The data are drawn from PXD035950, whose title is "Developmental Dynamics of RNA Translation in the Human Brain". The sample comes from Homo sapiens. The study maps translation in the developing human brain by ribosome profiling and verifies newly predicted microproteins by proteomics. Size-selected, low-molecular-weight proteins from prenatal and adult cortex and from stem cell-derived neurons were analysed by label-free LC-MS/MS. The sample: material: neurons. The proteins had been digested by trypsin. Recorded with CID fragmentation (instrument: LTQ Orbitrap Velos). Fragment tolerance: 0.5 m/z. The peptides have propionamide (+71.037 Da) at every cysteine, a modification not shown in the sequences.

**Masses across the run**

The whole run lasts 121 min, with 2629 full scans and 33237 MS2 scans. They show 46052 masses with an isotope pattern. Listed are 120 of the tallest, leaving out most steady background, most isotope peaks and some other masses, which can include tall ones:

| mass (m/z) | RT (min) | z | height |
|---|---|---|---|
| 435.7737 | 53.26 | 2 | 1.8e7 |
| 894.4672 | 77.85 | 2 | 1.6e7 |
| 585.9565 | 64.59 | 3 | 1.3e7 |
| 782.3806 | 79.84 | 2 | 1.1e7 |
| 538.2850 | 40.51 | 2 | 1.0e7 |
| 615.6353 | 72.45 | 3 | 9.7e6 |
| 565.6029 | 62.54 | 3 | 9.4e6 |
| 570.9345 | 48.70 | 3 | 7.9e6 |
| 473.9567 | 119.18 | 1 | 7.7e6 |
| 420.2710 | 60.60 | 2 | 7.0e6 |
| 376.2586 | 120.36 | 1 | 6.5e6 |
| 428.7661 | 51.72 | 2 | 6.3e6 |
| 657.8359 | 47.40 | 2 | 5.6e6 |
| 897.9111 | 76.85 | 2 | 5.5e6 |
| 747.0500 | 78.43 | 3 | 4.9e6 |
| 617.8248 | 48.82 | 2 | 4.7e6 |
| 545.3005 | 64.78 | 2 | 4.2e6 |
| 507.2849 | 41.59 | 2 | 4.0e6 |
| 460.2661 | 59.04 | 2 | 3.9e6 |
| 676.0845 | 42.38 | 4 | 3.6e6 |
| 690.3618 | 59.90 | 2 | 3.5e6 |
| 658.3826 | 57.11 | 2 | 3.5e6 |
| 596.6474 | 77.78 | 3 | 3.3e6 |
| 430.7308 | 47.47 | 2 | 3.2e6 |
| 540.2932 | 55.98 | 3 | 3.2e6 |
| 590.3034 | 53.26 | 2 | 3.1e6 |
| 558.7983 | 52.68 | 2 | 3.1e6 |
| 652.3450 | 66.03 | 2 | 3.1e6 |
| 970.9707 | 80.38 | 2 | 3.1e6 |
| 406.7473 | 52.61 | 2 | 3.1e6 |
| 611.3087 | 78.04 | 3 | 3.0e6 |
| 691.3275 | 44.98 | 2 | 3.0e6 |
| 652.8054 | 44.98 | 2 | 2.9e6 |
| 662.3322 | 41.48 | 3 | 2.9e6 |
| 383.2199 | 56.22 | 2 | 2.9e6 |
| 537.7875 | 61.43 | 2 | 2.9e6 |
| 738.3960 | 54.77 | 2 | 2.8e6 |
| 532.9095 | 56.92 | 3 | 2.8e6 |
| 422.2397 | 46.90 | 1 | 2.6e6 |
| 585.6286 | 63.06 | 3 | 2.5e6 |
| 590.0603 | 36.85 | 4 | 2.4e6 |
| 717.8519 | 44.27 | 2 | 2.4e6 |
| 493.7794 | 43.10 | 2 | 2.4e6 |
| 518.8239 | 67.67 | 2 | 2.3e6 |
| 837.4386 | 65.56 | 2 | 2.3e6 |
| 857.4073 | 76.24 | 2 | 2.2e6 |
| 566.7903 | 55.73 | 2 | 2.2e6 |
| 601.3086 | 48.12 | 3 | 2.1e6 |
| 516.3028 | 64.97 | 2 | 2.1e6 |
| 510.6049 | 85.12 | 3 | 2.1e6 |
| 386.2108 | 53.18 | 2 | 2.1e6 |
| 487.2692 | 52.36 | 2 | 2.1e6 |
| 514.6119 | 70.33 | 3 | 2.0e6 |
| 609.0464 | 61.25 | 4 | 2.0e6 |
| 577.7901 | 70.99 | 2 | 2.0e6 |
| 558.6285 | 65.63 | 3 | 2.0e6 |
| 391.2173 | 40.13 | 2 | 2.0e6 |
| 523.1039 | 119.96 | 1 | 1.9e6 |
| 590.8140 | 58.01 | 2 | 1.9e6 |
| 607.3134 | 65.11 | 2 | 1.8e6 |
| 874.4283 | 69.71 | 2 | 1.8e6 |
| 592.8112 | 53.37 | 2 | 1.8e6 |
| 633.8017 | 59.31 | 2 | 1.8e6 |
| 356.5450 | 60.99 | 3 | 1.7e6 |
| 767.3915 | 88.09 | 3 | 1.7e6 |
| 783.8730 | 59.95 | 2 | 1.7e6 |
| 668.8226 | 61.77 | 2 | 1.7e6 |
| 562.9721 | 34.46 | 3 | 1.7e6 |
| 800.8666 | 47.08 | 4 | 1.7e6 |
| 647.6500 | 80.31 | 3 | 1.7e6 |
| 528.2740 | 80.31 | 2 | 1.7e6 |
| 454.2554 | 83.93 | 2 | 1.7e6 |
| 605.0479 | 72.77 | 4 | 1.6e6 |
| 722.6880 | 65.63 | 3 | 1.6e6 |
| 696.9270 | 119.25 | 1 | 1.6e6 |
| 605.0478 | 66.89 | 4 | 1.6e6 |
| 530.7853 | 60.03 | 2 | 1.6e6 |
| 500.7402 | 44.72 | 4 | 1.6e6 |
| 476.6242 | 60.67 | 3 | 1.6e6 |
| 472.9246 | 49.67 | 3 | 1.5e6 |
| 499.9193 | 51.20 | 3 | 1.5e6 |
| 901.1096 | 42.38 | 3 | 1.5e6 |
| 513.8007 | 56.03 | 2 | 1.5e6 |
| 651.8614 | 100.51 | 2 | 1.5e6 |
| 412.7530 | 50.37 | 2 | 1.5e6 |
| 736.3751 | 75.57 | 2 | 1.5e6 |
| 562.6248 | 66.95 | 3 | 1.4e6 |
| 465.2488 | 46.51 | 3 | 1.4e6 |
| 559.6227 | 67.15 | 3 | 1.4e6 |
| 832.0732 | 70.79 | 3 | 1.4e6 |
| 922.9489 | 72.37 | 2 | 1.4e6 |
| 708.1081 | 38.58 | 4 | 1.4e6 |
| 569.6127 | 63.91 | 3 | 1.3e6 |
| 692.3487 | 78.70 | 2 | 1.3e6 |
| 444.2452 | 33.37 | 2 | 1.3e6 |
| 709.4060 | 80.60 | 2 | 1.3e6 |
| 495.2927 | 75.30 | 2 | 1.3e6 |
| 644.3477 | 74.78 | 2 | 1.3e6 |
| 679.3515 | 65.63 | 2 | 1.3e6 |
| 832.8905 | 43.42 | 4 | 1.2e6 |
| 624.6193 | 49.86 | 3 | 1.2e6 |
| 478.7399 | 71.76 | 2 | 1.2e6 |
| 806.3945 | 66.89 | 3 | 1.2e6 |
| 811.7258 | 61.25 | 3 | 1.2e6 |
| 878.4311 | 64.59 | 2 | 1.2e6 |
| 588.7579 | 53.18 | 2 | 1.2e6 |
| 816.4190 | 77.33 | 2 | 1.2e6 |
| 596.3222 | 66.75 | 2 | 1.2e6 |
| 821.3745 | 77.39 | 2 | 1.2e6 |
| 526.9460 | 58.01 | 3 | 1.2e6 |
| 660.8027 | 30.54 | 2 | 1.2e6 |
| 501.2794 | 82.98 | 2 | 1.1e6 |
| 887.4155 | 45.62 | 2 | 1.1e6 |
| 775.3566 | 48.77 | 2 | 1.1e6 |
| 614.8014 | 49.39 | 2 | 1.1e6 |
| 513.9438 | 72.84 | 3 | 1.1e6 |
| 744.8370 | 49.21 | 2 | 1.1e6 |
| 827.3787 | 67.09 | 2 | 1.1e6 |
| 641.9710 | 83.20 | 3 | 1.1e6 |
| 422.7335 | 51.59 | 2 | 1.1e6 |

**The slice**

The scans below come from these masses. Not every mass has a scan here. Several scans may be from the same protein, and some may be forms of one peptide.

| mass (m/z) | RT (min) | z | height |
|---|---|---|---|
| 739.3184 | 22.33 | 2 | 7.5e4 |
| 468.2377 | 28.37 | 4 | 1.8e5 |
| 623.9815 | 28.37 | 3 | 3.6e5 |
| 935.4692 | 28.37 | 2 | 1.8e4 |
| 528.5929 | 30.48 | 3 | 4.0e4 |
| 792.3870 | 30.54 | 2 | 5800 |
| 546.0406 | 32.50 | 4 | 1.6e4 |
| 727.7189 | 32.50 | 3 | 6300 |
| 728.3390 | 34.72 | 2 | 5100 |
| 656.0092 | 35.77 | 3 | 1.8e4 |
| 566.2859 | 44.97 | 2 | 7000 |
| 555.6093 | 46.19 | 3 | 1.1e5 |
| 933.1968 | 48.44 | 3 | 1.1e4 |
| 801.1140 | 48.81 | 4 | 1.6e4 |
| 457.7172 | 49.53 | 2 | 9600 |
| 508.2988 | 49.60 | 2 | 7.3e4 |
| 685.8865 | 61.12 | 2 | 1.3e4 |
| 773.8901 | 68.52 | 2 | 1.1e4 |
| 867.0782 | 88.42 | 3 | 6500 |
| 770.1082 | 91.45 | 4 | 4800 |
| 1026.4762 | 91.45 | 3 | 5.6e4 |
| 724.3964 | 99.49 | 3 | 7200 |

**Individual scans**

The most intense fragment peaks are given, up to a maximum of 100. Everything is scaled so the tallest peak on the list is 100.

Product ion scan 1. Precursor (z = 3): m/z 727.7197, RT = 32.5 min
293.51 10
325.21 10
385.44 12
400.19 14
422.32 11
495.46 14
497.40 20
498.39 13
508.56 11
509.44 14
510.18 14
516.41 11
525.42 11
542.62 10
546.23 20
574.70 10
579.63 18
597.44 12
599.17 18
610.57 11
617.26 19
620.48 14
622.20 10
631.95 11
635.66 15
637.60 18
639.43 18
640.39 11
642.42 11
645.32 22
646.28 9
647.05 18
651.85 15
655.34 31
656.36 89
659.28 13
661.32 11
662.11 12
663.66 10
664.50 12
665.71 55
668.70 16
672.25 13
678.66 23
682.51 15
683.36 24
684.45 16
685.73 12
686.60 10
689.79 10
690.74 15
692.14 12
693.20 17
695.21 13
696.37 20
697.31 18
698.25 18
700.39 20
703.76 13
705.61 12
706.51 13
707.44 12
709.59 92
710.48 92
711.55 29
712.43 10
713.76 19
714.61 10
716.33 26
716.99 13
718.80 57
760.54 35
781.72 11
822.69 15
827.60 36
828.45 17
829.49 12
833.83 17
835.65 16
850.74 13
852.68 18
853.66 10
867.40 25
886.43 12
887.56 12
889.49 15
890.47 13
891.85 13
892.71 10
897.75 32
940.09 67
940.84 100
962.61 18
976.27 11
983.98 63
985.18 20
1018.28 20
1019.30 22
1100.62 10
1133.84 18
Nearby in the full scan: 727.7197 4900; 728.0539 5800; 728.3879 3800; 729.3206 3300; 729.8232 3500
Ion assignments:
  656.36 y18+++ or y12-H2O++
  940.09 y17++
  983.98 y18++
  665.71 y12++
  827.60 y15++
  760.54 y7+
  897.75 b17++
  645.32 y6+
  1018.28 b19++
  852.68 b8+
  647.05 b12++
  889.49 y8+
  400.19 b4+
  516.41 y5+
  853.66 b8+ 13C
  646.28 y6+ 13C
Candidate: SKSPKPVKPVEDEDEAGLQK (confidence 99%)

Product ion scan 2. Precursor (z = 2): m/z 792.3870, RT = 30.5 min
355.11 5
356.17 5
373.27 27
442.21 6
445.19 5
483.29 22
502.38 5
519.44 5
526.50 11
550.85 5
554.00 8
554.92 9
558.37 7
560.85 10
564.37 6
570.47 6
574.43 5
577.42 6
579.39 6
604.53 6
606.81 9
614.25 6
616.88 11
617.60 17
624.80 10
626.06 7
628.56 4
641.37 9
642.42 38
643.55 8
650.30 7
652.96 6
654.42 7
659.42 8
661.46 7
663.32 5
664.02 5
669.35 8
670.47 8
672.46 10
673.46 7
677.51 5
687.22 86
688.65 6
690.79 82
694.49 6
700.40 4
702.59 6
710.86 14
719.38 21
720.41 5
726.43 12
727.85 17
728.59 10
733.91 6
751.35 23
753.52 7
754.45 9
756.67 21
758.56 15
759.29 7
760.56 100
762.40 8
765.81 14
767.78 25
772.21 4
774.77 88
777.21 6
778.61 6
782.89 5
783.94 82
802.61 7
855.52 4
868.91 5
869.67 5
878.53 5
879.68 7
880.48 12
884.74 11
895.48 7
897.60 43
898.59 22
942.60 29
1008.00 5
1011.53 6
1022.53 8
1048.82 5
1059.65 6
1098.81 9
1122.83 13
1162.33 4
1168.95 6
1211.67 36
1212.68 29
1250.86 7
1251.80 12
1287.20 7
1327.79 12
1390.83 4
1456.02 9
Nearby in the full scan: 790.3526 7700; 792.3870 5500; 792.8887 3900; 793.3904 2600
Ion assignments:
  687.22 y6+
  690.79 b12++
  897.60 b8+
  642.42 b5+
  1211.67 y11+
  942.60 y9+
  1212.68 y11+ 13C
  373.27 b3+
  898.59 b8+ 13C
  758.56 y7+
  1122.83 b10+
  880.48 b8-NH3+
  728.59 y13++
  1098.81 y10+
  643.55 b5+ 13C
  669.35 y6-H2O+
  879.68 b8-H2O+
  1250.86 b11+
  445.19 y4-NH3+
Candidate: KEDLRPSAPQQEGE (confidence 99%)

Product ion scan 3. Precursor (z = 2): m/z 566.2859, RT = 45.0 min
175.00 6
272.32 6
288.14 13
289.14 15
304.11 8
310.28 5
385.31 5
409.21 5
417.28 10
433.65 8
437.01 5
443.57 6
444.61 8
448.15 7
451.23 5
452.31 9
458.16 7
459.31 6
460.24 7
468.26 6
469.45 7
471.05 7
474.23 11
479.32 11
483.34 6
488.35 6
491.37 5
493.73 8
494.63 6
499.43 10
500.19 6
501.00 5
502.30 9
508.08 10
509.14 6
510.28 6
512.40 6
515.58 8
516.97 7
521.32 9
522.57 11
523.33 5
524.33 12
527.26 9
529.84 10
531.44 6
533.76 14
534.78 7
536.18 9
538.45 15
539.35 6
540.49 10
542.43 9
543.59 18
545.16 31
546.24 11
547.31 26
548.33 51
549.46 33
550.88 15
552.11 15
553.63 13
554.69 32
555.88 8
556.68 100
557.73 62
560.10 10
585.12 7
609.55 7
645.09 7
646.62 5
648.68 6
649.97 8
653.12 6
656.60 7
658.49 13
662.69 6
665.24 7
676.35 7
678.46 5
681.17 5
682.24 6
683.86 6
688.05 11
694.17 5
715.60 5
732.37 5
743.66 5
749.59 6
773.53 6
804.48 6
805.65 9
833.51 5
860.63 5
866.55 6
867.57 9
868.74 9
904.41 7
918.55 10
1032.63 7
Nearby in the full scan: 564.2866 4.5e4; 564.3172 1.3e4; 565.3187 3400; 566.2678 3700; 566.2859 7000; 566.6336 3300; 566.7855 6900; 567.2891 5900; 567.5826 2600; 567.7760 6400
Ion assignments:
  545.16 y4+
  658.49 y5+
  546.24 y4+ 13C
  474.23 b5+
  417.28 y3+
  527.26 y4-H2O+
  304.11 y2+
  1032.63 y9+
  773.53 y6+
  860.63 y7+
Candidate: VGDSDLQLER (confidence 99%)

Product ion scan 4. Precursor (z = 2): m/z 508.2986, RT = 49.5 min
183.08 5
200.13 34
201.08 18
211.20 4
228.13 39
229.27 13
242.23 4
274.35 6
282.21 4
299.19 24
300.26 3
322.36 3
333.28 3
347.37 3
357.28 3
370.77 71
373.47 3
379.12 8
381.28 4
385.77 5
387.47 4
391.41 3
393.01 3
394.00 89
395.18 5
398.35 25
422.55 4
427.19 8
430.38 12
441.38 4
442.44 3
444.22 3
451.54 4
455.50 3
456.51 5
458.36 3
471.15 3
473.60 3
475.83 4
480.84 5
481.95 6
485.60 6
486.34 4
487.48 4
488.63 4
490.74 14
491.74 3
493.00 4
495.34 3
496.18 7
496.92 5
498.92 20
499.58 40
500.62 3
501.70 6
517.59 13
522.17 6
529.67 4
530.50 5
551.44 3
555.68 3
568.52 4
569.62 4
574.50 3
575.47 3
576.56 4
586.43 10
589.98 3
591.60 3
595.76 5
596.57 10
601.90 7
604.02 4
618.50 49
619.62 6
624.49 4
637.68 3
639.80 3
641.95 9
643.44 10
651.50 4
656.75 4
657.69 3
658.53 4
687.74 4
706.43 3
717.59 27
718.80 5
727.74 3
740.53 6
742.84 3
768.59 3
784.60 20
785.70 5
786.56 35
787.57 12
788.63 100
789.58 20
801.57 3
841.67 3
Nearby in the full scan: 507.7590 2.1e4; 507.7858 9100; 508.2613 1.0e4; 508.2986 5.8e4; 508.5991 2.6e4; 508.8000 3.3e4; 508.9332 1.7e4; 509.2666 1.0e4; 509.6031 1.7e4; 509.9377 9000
Ion assignments:
  788.63 y8+
  618.50 y6+
  499.58 precursor-H2O++
  228.13 b2+
  200.13 a2+
  717.59 y7+
  398.35 b4+
  299.19 b3+
  789.58 y8+ 13C
  517.59 y5+
  430.38 y4+
  643.44 b7+
  586.43 b6+
  619.62 y6+ 13C
  274.35 y2+
  381.28 b4-NH3+
  211.20 b2-NH3+
  282.21 b3-NH3+
  373.47 y3+
  841.67 b9+
Candidate: NIAVTSGVVR (confidence 99%)

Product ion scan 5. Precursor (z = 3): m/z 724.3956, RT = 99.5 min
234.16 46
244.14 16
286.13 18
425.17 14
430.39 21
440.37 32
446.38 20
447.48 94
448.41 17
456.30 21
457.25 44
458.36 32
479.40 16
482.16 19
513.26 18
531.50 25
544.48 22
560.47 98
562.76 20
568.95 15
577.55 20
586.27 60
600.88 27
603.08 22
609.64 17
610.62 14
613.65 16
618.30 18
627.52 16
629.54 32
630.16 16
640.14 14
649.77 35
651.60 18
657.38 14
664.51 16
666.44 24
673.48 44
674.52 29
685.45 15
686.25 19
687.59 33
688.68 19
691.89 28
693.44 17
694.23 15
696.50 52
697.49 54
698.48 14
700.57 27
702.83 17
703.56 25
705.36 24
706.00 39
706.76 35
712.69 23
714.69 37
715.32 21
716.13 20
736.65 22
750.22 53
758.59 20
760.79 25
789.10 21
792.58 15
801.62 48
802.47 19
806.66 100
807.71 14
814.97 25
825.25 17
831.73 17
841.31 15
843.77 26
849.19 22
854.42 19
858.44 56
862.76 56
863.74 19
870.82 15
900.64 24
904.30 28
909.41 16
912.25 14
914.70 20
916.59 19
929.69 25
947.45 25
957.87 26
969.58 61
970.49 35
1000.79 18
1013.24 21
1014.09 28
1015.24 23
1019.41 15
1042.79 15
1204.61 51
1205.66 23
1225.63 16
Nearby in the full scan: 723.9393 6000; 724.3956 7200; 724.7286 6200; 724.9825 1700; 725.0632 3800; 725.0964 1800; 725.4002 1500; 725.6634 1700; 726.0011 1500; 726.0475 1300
Ion assignments:
  806.66 b16++
  560.47 y5+
  447.48 y4+
  969.58 b19++
  586.27 b12++
  858.44 y16++
  750.22 b15++
  696.50 b8-H2O+
  801.62 y7+
  234.16 y2+
  673.48 y6+
  457.25 b5+
  714.69 b8+
  629.54 y11++
  929.69 y8+
  544.48 b6+
  1013.24 b20++
  430.39 y4-NH3+
  914.70 b10+ or y17++
  802.47 y7+ 13C
  686.25 y12++ or b14++
  1000.79 y9+
  448.41 y4+ 13C
  1042.79 b11+
Candidate: AASNLSGLSLQEAQQILNVSK (confidence 99%)

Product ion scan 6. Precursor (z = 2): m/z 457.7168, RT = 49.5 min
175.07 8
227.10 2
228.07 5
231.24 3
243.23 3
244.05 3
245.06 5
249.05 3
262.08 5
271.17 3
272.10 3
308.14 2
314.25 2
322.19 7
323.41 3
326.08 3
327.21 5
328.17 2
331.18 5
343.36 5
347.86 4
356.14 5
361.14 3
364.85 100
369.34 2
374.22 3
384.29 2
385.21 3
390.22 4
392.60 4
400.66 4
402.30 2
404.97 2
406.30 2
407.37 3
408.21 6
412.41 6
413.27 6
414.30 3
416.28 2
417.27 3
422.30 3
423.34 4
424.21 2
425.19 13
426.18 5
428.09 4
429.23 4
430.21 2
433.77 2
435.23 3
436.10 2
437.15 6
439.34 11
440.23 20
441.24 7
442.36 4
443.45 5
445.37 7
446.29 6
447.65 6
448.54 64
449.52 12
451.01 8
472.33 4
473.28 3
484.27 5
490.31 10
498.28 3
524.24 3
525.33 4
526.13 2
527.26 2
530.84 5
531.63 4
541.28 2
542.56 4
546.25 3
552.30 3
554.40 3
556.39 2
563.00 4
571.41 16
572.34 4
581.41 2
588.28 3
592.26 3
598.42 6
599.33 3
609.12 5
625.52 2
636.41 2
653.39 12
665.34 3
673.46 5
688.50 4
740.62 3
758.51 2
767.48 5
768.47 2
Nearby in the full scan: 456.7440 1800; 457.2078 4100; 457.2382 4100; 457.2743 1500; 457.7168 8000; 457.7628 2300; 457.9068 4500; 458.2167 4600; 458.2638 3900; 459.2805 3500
Ion assignments:
  448.54 precursor-H2O++
  425.19 y3+
  653.39 b5+
  490.31 b4+
  327.21 b3+
  767.48 b6+
  426.18 y3+ 13C
  262.08 y2+
  228.07 b2+
  588.28 y4+
  768.47 b6+ 13C
Candidate: INVYYNE (confidence 95%)

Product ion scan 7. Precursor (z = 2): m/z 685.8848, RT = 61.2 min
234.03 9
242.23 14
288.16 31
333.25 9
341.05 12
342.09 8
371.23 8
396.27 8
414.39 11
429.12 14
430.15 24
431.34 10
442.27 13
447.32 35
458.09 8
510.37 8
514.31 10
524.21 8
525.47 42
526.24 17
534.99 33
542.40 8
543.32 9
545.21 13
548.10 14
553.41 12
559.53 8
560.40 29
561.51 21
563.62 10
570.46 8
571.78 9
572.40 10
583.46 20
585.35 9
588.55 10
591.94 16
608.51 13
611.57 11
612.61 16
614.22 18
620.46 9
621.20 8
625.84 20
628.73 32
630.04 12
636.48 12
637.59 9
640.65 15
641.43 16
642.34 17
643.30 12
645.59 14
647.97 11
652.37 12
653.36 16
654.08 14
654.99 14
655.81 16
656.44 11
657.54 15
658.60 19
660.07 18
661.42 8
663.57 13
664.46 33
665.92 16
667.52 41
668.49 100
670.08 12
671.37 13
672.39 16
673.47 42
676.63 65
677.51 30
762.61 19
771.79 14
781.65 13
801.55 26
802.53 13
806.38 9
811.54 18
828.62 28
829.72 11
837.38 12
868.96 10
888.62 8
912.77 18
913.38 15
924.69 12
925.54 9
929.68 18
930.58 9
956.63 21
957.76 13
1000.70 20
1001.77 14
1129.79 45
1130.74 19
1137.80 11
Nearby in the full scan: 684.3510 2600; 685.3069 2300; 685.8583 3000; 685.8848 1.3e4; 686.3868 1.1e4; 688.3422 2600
Compared with scan 5, this peptide measures about 800.41 Da lighter. Recurring here: scan 5's y4+, y5+, y6+, y7+, y8+ and y9+. Moved by the same mass: scan 5's b11+ to 242.23 (b2+ here).
Ion assignments:
  676.63 precursor-H2O++
  1129.79 y10+
  673.47 y6+
  447.32 y4+
  560.40 y5+
  801.55 y7+
  1000.70 y9+
  1130.74 y10+ 13C
  929.68 y8+
  811.54 b7+
  242.23 b2+
  1001.77 y9+ 13C
  802.53 y7+ 13C
  442.27 b4+
  553.41 b5-NH3+
  656.44 y6-NH3+
  333.25 y3+
  930.58 y8+ 13C
  542.40 a5+ or y5-H2O+
  570.46 b5+
  371.23 b3+
Candidate: LQEAQQILNVSK (confidence 99%)

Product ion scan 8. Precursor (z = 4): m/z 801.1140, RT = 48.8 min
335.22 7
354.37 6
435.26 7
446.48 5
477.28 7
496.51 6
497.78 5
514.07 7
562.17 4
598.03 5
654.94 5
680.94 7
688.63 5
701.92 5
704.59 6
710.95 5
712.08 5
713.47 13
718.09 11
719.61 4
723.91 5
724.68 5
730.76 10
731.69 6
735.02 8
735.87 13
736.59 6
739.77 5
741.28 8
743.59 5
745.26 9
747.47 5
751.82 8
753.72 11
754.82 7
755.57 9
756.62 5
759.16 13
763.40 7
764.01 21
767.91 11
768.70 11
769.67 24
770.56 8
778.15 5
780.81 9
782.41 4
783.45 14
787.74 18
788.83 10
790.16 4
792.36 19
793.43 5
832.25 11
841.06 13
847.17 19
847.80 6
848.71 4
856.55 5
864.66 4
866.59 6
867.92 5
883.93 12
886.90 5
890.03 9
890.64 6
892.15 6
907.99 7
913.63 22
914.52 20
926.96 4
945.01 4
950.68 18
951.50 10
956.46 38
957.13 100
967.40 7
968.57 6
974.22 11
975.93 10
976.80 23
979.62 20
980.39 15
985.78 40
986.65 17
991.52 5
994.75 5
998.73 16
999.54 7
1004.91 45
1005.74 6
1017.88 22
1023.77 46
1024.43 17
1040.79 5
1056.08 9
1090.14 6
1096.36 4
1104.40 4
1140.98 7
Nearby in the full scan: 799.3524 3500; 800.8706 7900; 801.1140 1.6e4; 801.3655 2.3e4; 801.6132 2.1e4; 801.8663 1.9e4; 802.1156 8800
Ion assignments:
  1023.77 b29+++
  1004.91 b28+++
  985.78 b27+++
  956.46 b26+++
  913.63 b25+++
  975.93 y19++
  890.03 b24+++
  335.22 y4+
Candidate: EDLRPSAPQQEGEASKEKEEVAEEAQ[Deamidated]SGGD (confidence 50%); else EDLRPSAPQQ[Deamidated]EGEASKEKEEVAEEAQSGGD (confidence 20%)

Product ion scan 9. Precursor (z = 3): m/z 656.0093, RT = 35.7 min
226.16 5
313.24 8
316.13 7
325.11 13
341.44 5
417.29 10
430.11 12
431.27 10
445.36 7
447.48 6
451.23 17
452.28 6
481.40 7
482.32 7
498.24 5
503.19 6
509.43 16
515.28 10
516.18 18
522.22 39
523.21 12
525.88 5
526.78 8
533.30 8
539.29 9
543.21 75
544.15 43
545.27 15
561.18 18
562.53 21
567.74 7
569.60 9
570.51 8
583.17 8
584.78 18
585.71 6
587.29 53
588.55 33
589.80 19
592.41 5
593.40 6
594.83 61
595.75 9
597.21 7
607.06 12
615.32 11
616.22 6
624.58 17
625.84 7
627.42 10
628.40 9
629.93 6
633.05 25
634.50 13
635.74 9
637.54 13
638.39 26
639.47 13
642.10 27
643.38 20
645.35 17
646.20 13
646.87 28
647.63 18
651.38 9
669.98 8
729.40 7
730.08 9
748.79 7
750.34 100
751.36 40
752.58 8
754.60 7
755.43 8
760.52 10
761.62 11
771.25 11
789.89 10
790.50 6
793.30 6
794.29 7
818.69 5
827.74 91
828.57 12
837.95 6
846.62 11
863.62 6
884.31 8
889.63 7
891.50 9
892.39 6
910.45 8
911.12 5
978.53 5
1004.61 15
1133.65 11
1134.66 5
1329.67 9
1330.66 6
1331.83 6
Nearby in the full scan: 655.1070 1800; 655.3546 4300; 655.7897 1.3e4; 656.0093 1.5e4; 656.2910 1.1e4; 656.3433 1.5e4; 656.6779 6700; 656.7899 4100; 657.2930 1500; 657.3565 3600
Against scan 1, the neutral mass is about 215.13 Da lighter. Shared peaks include that scan's y5+, y6+, y7+ and y15++. Moved by the same mass, divided by the ion's charge: that scan's b8+ to 637.54 (b6+ here), b12++ to 539.29 (b10++ here), b17++ to 789.89 (b15++ here), b19++ to 910.45 (b17++ here).
Ion assignments:
  827.74 y15++
  594.83 y16+++ or b11-H2O++
  516.18 y5+
  645.35 y6+
  509.43 b5+
  1004.61 y9+
  637.54 b6+
  1133.65 y10+
  846.62 b16++
  761.62 b14++
  417.29 b8++
  760.52 y7+
  789.89 b15++
  627.42 y6-H2O+ or y17+++
  539.29 b10++
  891.50 y16++
  1329.67 y12+
  313.24 b3+
  910.45 b17++
  729.40 y13++
  1330.66 y12+ 13C
  498.24 y5-H2O+
  1134.66 y10+ 13C
Candidate: SPKPVKPVEDEDEAGLQK (confidence 99%)

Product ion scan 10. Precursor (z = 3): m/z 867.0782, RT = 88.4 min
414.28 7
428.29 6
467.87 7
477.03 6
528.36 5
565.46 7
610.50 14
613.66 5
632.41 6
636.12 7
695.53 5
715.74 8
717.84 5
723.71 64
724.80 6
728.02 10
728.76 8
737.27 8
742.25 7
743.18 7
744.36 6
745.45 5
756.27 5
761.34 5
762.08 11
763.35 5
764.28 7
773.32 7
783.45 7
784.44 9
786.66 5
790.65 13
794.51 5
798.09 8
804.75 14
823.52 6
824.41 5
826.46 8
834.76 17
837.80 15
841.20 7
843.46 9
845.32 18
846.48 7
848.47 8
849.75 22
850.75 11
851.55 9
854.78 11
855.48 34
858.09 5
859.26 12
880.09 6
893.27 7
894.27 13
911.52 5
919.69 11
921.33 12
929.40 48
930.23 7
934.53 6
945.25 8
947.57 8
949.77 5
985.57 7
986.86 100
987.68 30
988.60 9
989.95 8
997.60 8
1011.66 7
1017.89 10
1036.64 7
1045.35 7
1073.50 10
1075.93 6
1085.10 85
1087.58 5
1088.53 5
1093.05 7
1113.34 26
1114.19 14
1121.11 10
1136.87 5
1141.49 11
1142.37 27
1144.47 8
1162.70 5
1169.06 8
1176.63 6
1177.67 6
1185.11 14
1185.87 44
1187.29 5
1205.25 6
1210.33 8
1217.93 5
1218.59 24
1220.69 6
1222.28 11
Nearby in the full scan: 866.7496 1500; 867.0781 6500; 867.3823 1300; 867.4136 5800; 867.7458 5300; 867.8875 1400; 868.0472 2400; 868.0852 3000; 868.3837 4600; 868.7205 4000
Ion assignments:
  986.86 y16++
  1085.10 y18++
  723.71 y18+++
  929.40 y15++
  1185.87 y21++
  1142.37 y20++
  894.27 y14++
  1144.47 b21-H2O++
  1036.64 y17++
  934.53 y7+
  528.36 b6+
Candidate: QTSGGPVDASSEYQQ[Deamidated]ELERELFK (confidence 50%); else QTSGGPVDASSEYQ[Deamidated]QELERELFK (confidence 40%)

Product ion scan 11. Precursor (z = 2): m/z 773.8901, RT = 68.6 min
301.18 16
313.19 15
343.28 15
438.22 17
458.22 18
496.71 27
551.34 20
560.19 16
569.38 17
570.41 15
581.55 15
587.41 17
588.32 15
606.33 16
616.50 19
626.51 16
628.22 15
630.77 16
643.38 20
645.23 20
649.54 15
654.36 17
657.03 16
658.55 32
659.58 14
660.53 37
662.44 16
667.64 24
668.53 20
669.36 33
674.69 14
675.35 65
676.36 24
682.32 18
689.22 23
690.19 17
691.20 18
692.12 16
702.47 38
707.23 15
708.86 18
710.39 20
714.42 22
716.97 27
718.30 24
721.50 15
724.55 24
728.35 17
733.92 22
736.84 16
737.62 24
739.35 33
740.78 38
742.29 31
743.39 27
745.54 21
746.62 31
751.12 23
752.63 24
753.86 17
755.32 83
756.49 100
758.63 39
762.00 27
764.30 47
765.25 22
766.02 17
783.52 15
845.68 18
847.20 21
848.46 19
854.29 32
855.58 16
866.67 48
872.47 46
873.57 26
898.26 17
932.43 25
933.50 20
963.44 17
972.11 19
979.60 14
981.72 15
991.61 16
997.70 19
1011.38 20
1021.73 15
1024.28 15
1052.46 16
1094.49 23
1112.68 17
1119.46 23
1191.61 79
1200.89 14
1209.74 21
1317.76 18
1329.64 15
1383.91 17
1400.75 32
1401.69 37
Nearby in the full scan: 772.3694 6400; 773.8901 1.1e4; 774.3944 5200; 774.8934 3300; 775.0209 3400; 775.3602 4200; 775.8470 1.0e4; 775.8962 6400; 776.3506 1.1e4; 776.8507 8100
Ion assignments:
  675.35 y6+
  872.47 b10+
  702.47 b8+
  1400.75 b15+
  873.57 b10+ 13C
  932.43 y9+
  676.36 y6+ 13C
  458.22 y4-NH3+
  1317.76 y13+
  587.41 a7+
  301.18 b4+
  1329.64 b14+
  588.32 y5+
Candidate: SAAASNLSGLSLQEAQ (confidence 95%)

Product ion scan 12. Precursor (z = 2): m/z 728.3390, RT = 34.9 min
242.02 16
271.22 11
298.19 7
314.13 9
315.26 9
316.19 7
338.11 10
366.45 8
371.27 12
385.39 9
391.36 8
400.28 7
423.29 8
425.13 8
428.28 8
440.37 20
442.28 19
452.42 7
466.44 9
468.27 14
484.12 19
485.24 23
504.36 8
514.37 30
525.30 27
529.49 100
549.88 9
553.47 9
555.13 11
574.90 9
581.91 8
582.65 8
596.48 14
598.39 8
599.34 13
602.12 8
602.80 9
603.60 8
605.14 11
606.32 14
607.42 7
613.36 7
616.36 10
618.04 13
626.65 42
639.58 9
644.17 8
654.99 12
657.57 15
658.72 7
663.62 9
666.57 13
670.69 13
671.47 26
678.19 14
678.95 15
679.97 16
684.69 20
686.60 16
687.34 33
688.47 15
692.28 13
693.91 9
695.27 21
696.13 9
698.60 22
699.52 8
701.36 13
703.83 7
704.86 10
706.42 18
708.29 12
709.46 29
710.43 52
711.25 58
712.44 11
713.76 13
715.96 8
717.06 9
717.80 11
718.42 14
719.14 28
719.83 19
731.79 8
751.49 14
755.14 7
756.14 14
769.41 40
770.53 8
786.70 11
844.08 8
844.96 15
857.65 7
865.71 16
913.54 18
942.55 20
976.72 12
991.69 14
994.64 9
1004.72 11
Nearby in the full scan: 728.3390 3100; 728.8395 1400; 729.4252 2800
Against scan 2, this peptide measures about 128.10 Da lighter. Recurring here: scan 2's y6+ and y9+. Shifted by that mass, divided by the ion's charge: that scan's b5+ to 514.37 (b4+ here), b8+ to 769.41 (b7+ here), b10+ to 994.64 (b9+ here), b12++ to 626.65 (b11++ here).
Ion assignments:
  626.65 b11++
  769.41 b7+
  687.34 y6+
  514.37 b4+
  942.55 y9+
  688.47 y6+ 13C
  751.49 b7-H2O+
  994.64 b9+
  770.53 b7+ 13C
Candidate: EDLRPSAPQQEGE (confidence 99%)

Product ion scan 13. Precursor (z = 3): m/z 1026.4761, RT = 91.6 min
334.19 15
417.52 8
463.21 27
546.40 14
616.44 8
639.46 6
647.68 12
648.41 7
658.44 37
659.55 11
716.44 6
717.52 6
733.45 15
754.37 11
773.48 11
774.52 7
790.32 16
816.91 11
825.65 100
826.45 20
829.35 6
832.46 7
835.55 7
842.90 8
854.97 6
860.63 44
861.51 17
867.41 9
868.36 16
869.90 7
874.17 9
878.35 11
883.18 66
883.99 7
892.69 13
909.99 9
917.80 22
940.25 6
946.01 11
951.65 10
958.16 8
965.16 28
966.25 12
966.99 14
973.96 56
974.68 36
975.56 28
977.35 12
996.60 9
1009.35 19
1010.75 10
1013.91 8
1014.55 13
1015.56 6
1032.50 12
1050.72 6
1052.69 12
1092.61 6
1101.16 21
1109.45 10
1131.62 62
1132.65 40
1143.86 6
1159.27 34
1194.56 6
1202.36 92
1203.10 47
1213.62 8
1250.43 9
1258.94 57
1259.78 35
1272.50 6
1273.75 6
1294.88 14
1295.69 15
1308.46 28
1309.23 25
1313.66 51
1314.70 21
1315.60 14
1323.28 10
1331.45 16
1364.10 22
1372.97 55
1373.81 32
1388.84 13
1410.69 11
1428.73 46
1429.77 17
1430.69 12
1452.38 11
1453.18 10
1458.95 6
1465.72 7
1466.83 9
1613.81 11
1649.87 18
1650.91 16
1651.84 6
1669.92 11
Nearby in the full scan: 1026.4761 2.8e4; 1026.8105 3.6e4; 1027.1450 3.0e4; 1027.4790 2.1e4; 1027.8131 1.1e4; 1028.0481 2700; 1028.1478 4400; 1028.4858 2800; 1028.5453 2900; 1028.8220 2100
Relative to scan 3, this peptide measures about 1945.85 Da heavier. Recurring here: that scan's y5+, y6+, y7+ and y9+.
Ion assignments:
  825.65 y15++
  1202.36 y22++
  883.18 y16++
  1131.62 y10+
  1258.94 y23++
  973.96 b17++
  1372.97 y25++
  1313.66 b11+
  1428.73 b12+
  860.63 y7+
  1132.65 y10+ 13C
  658.44 y5+
  975.56 y8+
  965.16 b17-H2O++
  1308.46 y24++
  463.21 b3+
  1314.70 b11+ 13C
  1649.87 y15+
  1429.77 b12+ 13C
  861.51 y7+ 13C
  1650.91 y15+ 13C
  1331.45 b24++
  733.45 y13++
  334.19 b2+
  1295.69 b11-H2O+
  892.69 b16++
  1014.55 y9-H2O+ or b18-H2O++
  1032.50 y9+
  659.55 y5+ 13C
  754.37 b13-H2O++
  1410.69 b12-H2O+
  773.48 y6+
  1452.38 b26++
  1669.92 b15+
  1109.45 b20++
  835.55 b15++
Candidate: FWEVISDEHGIDPSGNYVGDSDLQLER (confidence 99%)

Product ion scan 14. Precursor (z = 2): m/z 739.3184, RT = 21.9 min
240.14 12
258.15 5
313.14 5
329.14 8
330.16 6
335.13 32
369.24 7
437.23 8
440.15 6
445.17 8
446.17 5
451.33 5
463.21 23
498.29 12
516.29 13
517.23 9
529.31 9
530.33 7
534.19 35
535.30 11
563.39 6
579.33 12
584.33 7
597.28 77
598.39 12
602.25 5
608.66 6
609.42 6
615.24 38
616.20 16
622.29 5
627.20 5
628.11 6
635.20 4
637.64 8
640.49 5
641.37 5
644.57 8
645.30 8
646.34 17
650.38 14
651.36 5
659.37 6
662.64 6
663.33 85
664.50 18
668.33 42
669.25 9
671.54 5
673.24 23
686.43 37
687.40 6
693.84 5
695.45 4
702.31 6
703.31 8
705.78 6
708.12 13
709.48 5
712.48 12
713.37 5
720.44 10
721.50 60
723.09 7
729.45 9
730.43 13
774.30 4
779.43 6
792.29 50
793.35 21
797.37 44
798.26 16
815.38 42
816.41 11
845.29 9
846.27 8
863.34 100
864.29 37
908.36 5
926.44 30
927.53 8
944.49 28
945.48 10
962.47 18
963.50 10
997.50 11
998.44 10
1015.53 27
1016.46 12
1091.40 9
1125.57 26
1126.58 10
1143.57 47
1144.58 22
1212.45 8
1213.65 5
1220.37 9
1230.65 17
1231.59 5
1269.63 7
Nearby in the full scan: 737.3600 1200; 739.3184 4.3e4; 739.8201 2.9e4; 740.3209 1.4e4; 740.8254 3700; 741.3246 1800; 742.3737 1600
Ion assignments:
  863.34 y9+
  663.33 y7+
  597.28 b5-H2O+
  792.29 y8+
  1143.57 b10+
  797.37 b7-H2O+
  815.38 b7+
  668.33 b6-H2O+
  615.24 b5+
  864.29 y9+ 13C
  686.43 b6+
  534.19 y6+
  335.13 y4+
  926.44 b8-H2O+
  944.49 b8+
  1015.53 b9+
  1125.57 b10-H2O+
  463.21 y5+
  1144.58 b10+ 13C
  793.35 y8+ 13C
  962.47 y10+
  664.50 y7+ 13C
  1230.65 b11+
  798.26 b7-H2O+ 13C
  616.20 b5+ 13C
  730.43 precursor-H2O++
  516.29 b4+
  1016.46 b9+ 13C
  498.29 b4-H2O+
  240.14 b2-H2O+
  535.30 y6+ 13C
  816.41 b7+ 13C
  997.50 b9-H2O+
  963.50 y10+ 13C
  945.48 b8+ 13C
  1126.58 b10-H2O+ 13C
  1091.40 y11+
  645.30 y7-H2O+
  445.17 y5-H2O+
  927.53 b8-H2O+ 13C
  369.24 b3-H2O+
  1269.63 b12-H2O+
  687.40 b6+ 13C
  1231.59 b11+ 13C
  258.15 b2+
  774.30 y8-H2O+
Candidate: EKEEVAEEAQSGGD (confidence 99%)

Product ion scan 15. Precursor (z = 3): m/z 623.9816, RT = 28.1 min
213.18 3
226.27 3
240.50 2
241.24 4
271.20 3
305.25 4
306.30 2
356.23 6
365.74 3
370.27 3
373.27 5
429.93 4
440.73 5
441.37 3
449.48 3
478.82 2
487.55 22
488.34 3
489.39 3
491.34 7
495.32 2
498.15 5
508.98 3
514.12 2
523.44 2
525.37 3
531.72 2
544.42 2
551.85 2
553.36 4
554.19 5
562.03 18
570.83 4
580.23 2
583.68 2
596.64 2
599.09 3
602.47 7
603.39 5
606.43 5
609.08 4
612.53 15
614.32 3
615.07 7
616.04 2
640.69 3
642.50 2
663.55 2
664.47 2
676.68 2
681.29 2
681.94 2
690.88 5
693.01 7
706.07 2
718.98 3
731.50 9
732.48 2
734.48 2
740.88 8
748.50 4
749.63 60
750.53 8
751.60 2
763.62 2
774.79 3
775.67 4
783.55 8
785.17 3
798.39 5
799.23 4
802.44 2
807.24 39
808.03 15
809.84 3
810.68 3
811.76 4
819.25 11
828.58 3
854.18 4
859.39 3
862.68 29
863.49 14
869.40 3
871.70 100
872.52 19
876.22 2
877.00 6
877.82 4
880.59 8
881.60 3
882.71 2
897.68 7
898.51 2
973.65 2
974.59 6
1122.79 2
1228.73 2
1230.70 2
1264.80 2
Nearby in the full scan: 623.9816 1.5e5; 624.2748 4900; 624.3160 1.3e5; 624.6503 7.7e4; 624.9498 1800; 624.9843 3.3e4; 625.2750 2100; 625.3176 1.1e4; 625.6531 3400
Against scan 2, the neutral mass is about 286.16 Da heavier. Recurring here: that scan's b3+ and b5+. Shifted by that mass, divided by the ion's charge: that scan's y13++ to 871.70 (y16++ here).
Ion assignments:
  871.70 y16++
  749.63 y14++
  807.24 y15++
  862.68 b16++ or y16-H2O++
  487.55 y9++
  562.03 b10++
  819.25 b15++
  731.50 y7-NH3+
  880.59 b8-NH3+
  693.01 y13++
  491.34 y5+
  373.27 b3+
  305.25 y3+
  881.60 b8-NH3+ 13C
  642.50 b5+
  732.48 y7-NH3+ 13C
Candidate: KEDLRPSAPQQEGEASK (confidence 99%)

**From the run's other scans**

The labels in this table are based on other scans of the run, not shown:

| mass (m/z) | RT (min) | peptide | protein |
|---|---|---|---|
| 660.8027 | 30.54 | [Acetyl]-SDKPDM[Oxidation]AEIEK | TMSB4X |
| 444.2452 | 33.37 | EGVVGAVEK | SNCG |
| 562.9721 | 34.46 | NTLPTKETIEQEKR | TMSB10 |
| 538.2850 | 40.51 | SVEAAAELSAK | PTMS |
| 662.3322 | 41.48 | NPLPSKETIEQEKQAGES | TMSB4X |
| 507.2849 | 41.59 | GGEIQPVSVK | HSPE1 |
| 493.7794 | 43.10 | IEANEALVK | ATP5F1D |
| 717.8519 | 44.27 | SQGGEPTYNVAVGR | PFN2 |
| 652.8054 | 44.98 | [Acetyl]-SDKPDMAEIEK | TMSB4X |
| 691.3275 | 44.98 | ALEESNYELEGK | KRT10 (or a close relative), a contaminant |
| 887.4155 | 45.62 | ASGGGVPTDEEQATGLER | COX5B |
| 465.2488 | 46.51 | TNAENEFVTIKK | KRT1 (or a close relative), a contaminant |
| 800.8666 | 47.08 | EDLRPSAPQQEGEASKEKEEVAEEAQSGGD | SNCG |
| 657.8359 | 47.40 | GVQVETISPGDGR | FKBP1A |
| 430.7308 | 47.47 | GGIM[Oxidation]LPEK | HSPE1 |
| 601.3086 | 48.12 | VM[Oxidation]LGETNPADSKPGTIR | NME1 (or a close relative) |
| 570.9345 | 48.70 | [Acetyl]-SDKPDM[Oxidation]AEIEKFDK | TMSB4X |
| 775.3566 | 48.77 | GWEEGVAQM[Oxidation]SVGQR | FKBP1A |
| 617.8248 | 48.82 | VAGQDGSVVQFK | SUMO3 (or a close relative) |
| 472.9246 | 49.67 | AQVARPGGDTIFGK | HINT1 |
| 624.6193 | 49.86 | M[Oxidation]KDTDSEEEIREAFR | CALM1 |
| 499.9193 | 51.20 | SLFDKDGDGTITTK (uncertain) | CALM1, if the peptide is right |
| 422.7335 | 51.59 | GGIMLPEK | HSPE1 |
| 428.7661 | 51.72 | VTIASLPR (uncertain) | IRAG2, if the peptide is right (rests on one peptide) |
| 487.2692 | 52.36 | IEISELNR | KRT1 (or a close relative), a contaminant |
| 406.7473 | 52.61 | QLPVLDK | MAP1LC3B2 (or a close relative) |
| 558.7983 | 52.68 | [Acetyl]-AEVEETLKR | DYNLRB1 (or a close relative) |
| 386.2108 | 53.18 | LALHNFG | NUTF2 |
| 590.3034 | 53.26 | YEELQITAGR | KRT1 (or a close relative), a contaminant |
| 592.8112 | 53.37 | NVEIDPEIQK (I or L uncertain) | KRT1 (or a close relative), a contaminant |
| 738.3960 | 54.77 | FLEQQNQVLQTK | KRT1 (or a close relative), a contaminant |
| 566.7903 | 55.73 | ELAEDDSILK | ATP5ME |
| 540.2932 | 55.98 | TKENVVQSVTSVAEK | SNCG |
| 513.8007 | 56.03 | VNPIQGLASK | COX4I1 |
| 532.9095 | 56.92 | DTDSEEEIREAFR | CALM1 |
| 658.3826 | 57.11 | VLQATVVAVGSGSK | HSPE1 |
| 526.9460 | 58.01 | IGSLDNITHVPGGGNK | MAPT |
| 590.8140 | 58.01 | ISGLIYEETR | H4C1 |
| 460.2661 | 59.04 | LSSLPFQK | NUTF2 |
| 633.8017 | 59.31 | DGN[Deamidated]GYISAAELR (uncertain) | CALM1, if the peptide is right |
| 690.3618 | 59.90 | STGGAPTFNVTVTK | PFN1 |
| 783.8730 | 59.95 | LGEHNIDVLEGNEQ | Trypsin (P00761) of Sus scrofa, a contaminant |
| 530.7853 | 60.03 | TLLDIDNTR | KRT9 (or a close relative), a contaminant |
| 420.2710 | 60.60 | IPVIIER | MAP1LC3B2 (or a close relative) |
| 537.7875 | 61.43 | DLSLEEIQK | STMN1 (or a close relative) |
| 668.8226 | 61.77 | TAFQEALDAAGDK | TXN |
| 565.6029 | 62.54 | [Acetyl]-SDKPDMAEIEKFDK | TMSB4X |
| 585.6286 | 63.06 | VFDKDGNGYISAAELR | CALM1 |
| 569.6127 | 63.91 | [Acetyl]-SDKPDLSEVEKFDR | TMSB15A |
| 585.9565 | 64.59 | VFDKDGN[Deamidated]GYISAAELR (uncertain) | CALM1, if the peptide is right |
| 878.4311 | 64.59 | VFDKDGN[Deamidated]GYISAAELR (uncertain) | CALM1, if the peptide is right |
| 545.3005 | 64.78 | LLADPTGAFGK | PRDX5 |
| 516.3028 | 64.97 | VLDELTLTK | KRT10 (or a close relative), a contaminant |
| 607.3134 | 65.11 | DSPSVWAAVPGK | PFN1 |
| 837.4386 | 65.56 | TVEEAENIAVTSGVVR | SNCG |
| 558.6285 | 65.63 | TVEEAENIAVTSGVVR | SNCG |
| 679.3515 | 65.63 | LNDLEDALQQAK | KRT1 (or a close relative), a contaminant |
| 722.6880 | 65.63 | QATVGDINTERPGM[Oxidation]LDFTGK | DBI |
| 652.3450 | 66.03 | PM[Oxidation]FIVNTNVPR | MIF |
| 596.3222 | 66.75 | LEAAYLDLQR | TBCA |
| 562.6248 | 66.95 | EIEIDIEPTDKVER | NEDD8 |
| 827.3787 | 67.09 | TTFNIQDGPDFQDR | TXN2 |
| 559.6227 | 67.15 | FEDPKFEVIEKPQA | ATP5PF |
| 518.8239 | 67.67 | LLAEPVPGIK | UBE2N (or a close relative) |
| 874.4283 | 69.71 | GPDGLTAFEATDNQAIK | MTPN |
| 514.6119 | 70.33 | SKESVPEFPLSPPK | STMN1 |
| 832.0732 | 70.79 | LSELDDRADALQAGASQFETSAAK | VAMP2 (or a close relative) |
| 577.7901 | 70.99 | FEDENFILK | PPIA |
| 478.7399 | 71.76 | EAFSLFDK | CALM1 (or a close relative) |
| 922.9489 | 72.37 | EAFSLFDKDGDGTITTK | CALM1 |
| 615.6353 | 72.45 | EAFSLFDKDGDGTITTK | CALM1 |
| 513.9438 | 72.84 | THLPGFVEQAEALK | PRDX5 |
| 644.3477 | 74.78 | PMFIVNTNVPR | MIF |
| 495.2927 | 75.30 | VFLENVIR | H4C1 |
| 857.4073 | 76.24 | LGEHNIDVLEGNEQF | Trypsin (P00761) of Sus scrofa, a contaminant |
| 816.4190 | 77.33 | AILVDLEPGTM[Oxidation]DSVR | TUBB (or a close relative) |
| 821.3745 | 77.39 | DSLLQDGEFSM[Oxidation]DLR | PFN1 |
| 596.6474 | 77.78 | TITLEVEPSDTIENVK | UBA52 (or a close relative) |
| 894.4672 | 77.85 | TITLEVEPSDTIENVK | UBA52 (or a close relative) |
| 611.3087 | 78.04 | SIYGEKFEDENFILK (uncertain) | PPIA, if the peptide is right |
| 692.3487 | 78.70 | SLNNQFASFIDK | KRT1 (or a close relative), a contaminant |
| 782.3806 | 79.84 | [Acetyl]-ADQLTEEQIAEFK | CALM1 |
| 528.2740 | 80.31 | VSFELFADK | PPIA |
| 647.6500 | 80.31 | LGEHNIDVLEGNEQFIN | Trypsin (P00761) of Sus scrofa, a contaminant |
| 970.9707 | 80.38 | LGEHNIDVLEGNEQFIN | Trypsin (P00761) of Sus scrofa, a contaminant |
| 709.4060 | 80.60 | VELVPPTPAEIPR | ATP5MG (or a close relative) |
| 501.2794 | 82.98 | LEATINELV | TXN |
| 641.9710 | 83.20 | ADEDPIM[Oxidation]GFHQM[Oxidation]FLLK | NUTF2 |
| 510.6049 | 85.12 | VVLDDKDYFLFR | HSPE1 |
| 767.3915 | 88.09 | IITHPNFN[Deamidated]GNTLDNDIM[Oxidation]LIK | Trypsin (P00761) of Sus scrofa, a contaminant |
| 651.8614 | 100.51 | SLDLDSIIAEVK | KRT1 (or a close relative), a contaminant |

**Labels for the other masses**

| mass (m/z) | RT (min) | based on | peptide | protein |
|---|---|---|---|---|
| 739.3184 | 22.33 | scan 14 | EKEEVAEEAQSGGD | SNCG |
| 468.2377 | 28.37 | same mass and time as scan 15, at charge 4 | KEDLRPSAPQQEGEASK | SNCG |
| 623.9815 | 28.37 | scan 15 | KEDLRPSAPQQEGEASK | SNCG |
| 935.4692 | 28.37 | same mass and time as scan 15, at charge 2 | KEDLRPSAPQQEGEASK | SNCG |
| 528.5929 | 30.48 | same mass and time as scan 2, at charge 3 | KEDLRPSAPQQEGE | SNCG |
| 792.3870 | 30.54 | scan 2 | KEDLRPSAPQQEGE | SNCG |
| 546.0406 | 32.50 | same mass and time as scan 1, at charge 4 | SKSPKPVKPVEDEDEAGLQK | PCDH1 |
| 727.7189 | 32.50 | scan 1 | SKSPKPVKPVEDEDEAGLQK | PCDH1 |
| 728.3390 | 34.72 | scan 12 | EDLRPSAPQQEGE | SNCG |
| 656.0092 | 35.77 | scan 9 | SPKPVKPVEDEDEAGLQK | PCDH1 |
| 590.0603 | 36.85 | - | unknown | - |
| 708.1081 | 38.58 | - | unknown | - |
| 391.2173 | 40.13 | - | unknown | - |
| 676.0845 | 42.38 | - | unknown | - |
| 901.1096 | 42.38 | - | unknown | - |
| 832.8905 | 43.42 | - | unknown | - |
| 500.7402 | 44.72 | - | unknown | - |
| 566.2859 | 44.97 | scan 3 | VGDSDLQLER | TUBB3 |
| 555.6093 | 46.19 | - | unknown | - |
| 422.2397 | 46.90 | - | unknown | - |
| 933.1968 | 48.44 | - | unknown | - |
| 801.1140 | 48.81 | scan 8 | EDLRPSAPQQEGEASKEKEEVAEEAQ[Deamidated]SGGD (only a guess) | SNCG, if the peptide is right |
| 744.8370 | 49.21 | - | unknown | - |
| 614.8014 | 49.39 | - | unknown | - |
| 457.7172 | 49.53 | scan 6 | INVYYNE | TUBB4B (or a close relative) |
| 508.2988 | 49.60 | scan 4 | NIAVTSGVVR | SNCG |
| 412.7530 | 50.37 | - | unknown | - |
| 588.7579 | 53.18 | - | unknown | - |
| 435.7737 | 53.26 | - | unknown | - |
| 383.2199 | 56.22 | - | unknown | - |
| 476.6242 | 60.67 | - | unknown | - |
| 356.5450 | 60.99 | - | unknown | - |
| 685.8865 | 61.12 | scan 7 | LQEAQQILNVSK | PAM16 (or a close relative) |
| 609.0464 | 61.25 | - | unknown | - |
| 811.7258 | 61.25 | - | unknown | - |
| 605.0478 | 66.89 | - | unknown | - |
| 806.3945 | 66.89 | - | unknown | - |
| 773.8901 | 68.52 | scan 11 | SAAASNLSGLSLQEAQ | PAM16 (or a close relative) |
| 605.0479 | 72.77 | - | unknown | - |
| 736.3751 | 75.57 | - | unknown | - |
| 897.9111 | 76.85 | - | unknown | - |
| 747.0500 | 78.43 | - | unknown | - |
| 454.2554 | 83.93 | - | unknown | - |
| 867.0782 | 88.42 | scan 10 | QTSGGPVDASSEYQQ[Deamidated]ELERELFK (site uncertain) | ATP5PF |
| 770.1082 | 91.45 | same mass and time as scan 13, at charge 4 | FWEVISDEHGIDPSGNYVGDSDLQLER | TUBB3 |
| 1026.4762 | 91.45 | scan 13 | FWEVISDEHGIDPSGNYVGDSDLQLER | TUBB3 |
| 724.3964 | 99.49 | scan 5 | AASNLSGLSLQEAQQILNVSK | PAM16 (or a close relative) |
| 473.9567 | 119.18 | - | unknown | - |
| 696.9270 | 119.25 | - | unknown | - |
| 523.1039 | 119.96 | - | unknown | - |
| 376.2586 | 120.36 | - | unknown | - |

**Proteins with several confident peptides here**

- Scans 1 and 9: 2 peptides of Protocadherin-1 (PCDH1, Q08174). These scans cover residues 916-935 of its 1060 residues.
- Scans 2, 4, 12, 14 and 15: 5 peptides of Gamma-synuclein (SNCG, O76070). These scans cover residues 87-127 of its 127 residues. Scan 8 may belong here too.
- Scans 3 and 13: 2 peptides of Tubulin beta-3 chain (TUBB3, Q13509). These scans cover residues 20-46 of its 450 residues.
- Scans 5, 7 and 11: 3 peptides of Mitochondrial import inner membrane translocase subunit TIM16 (PAM16, Q9Y3D7). These scans cover residues 45-67 of its 125 residues. Each could also come from a close relative.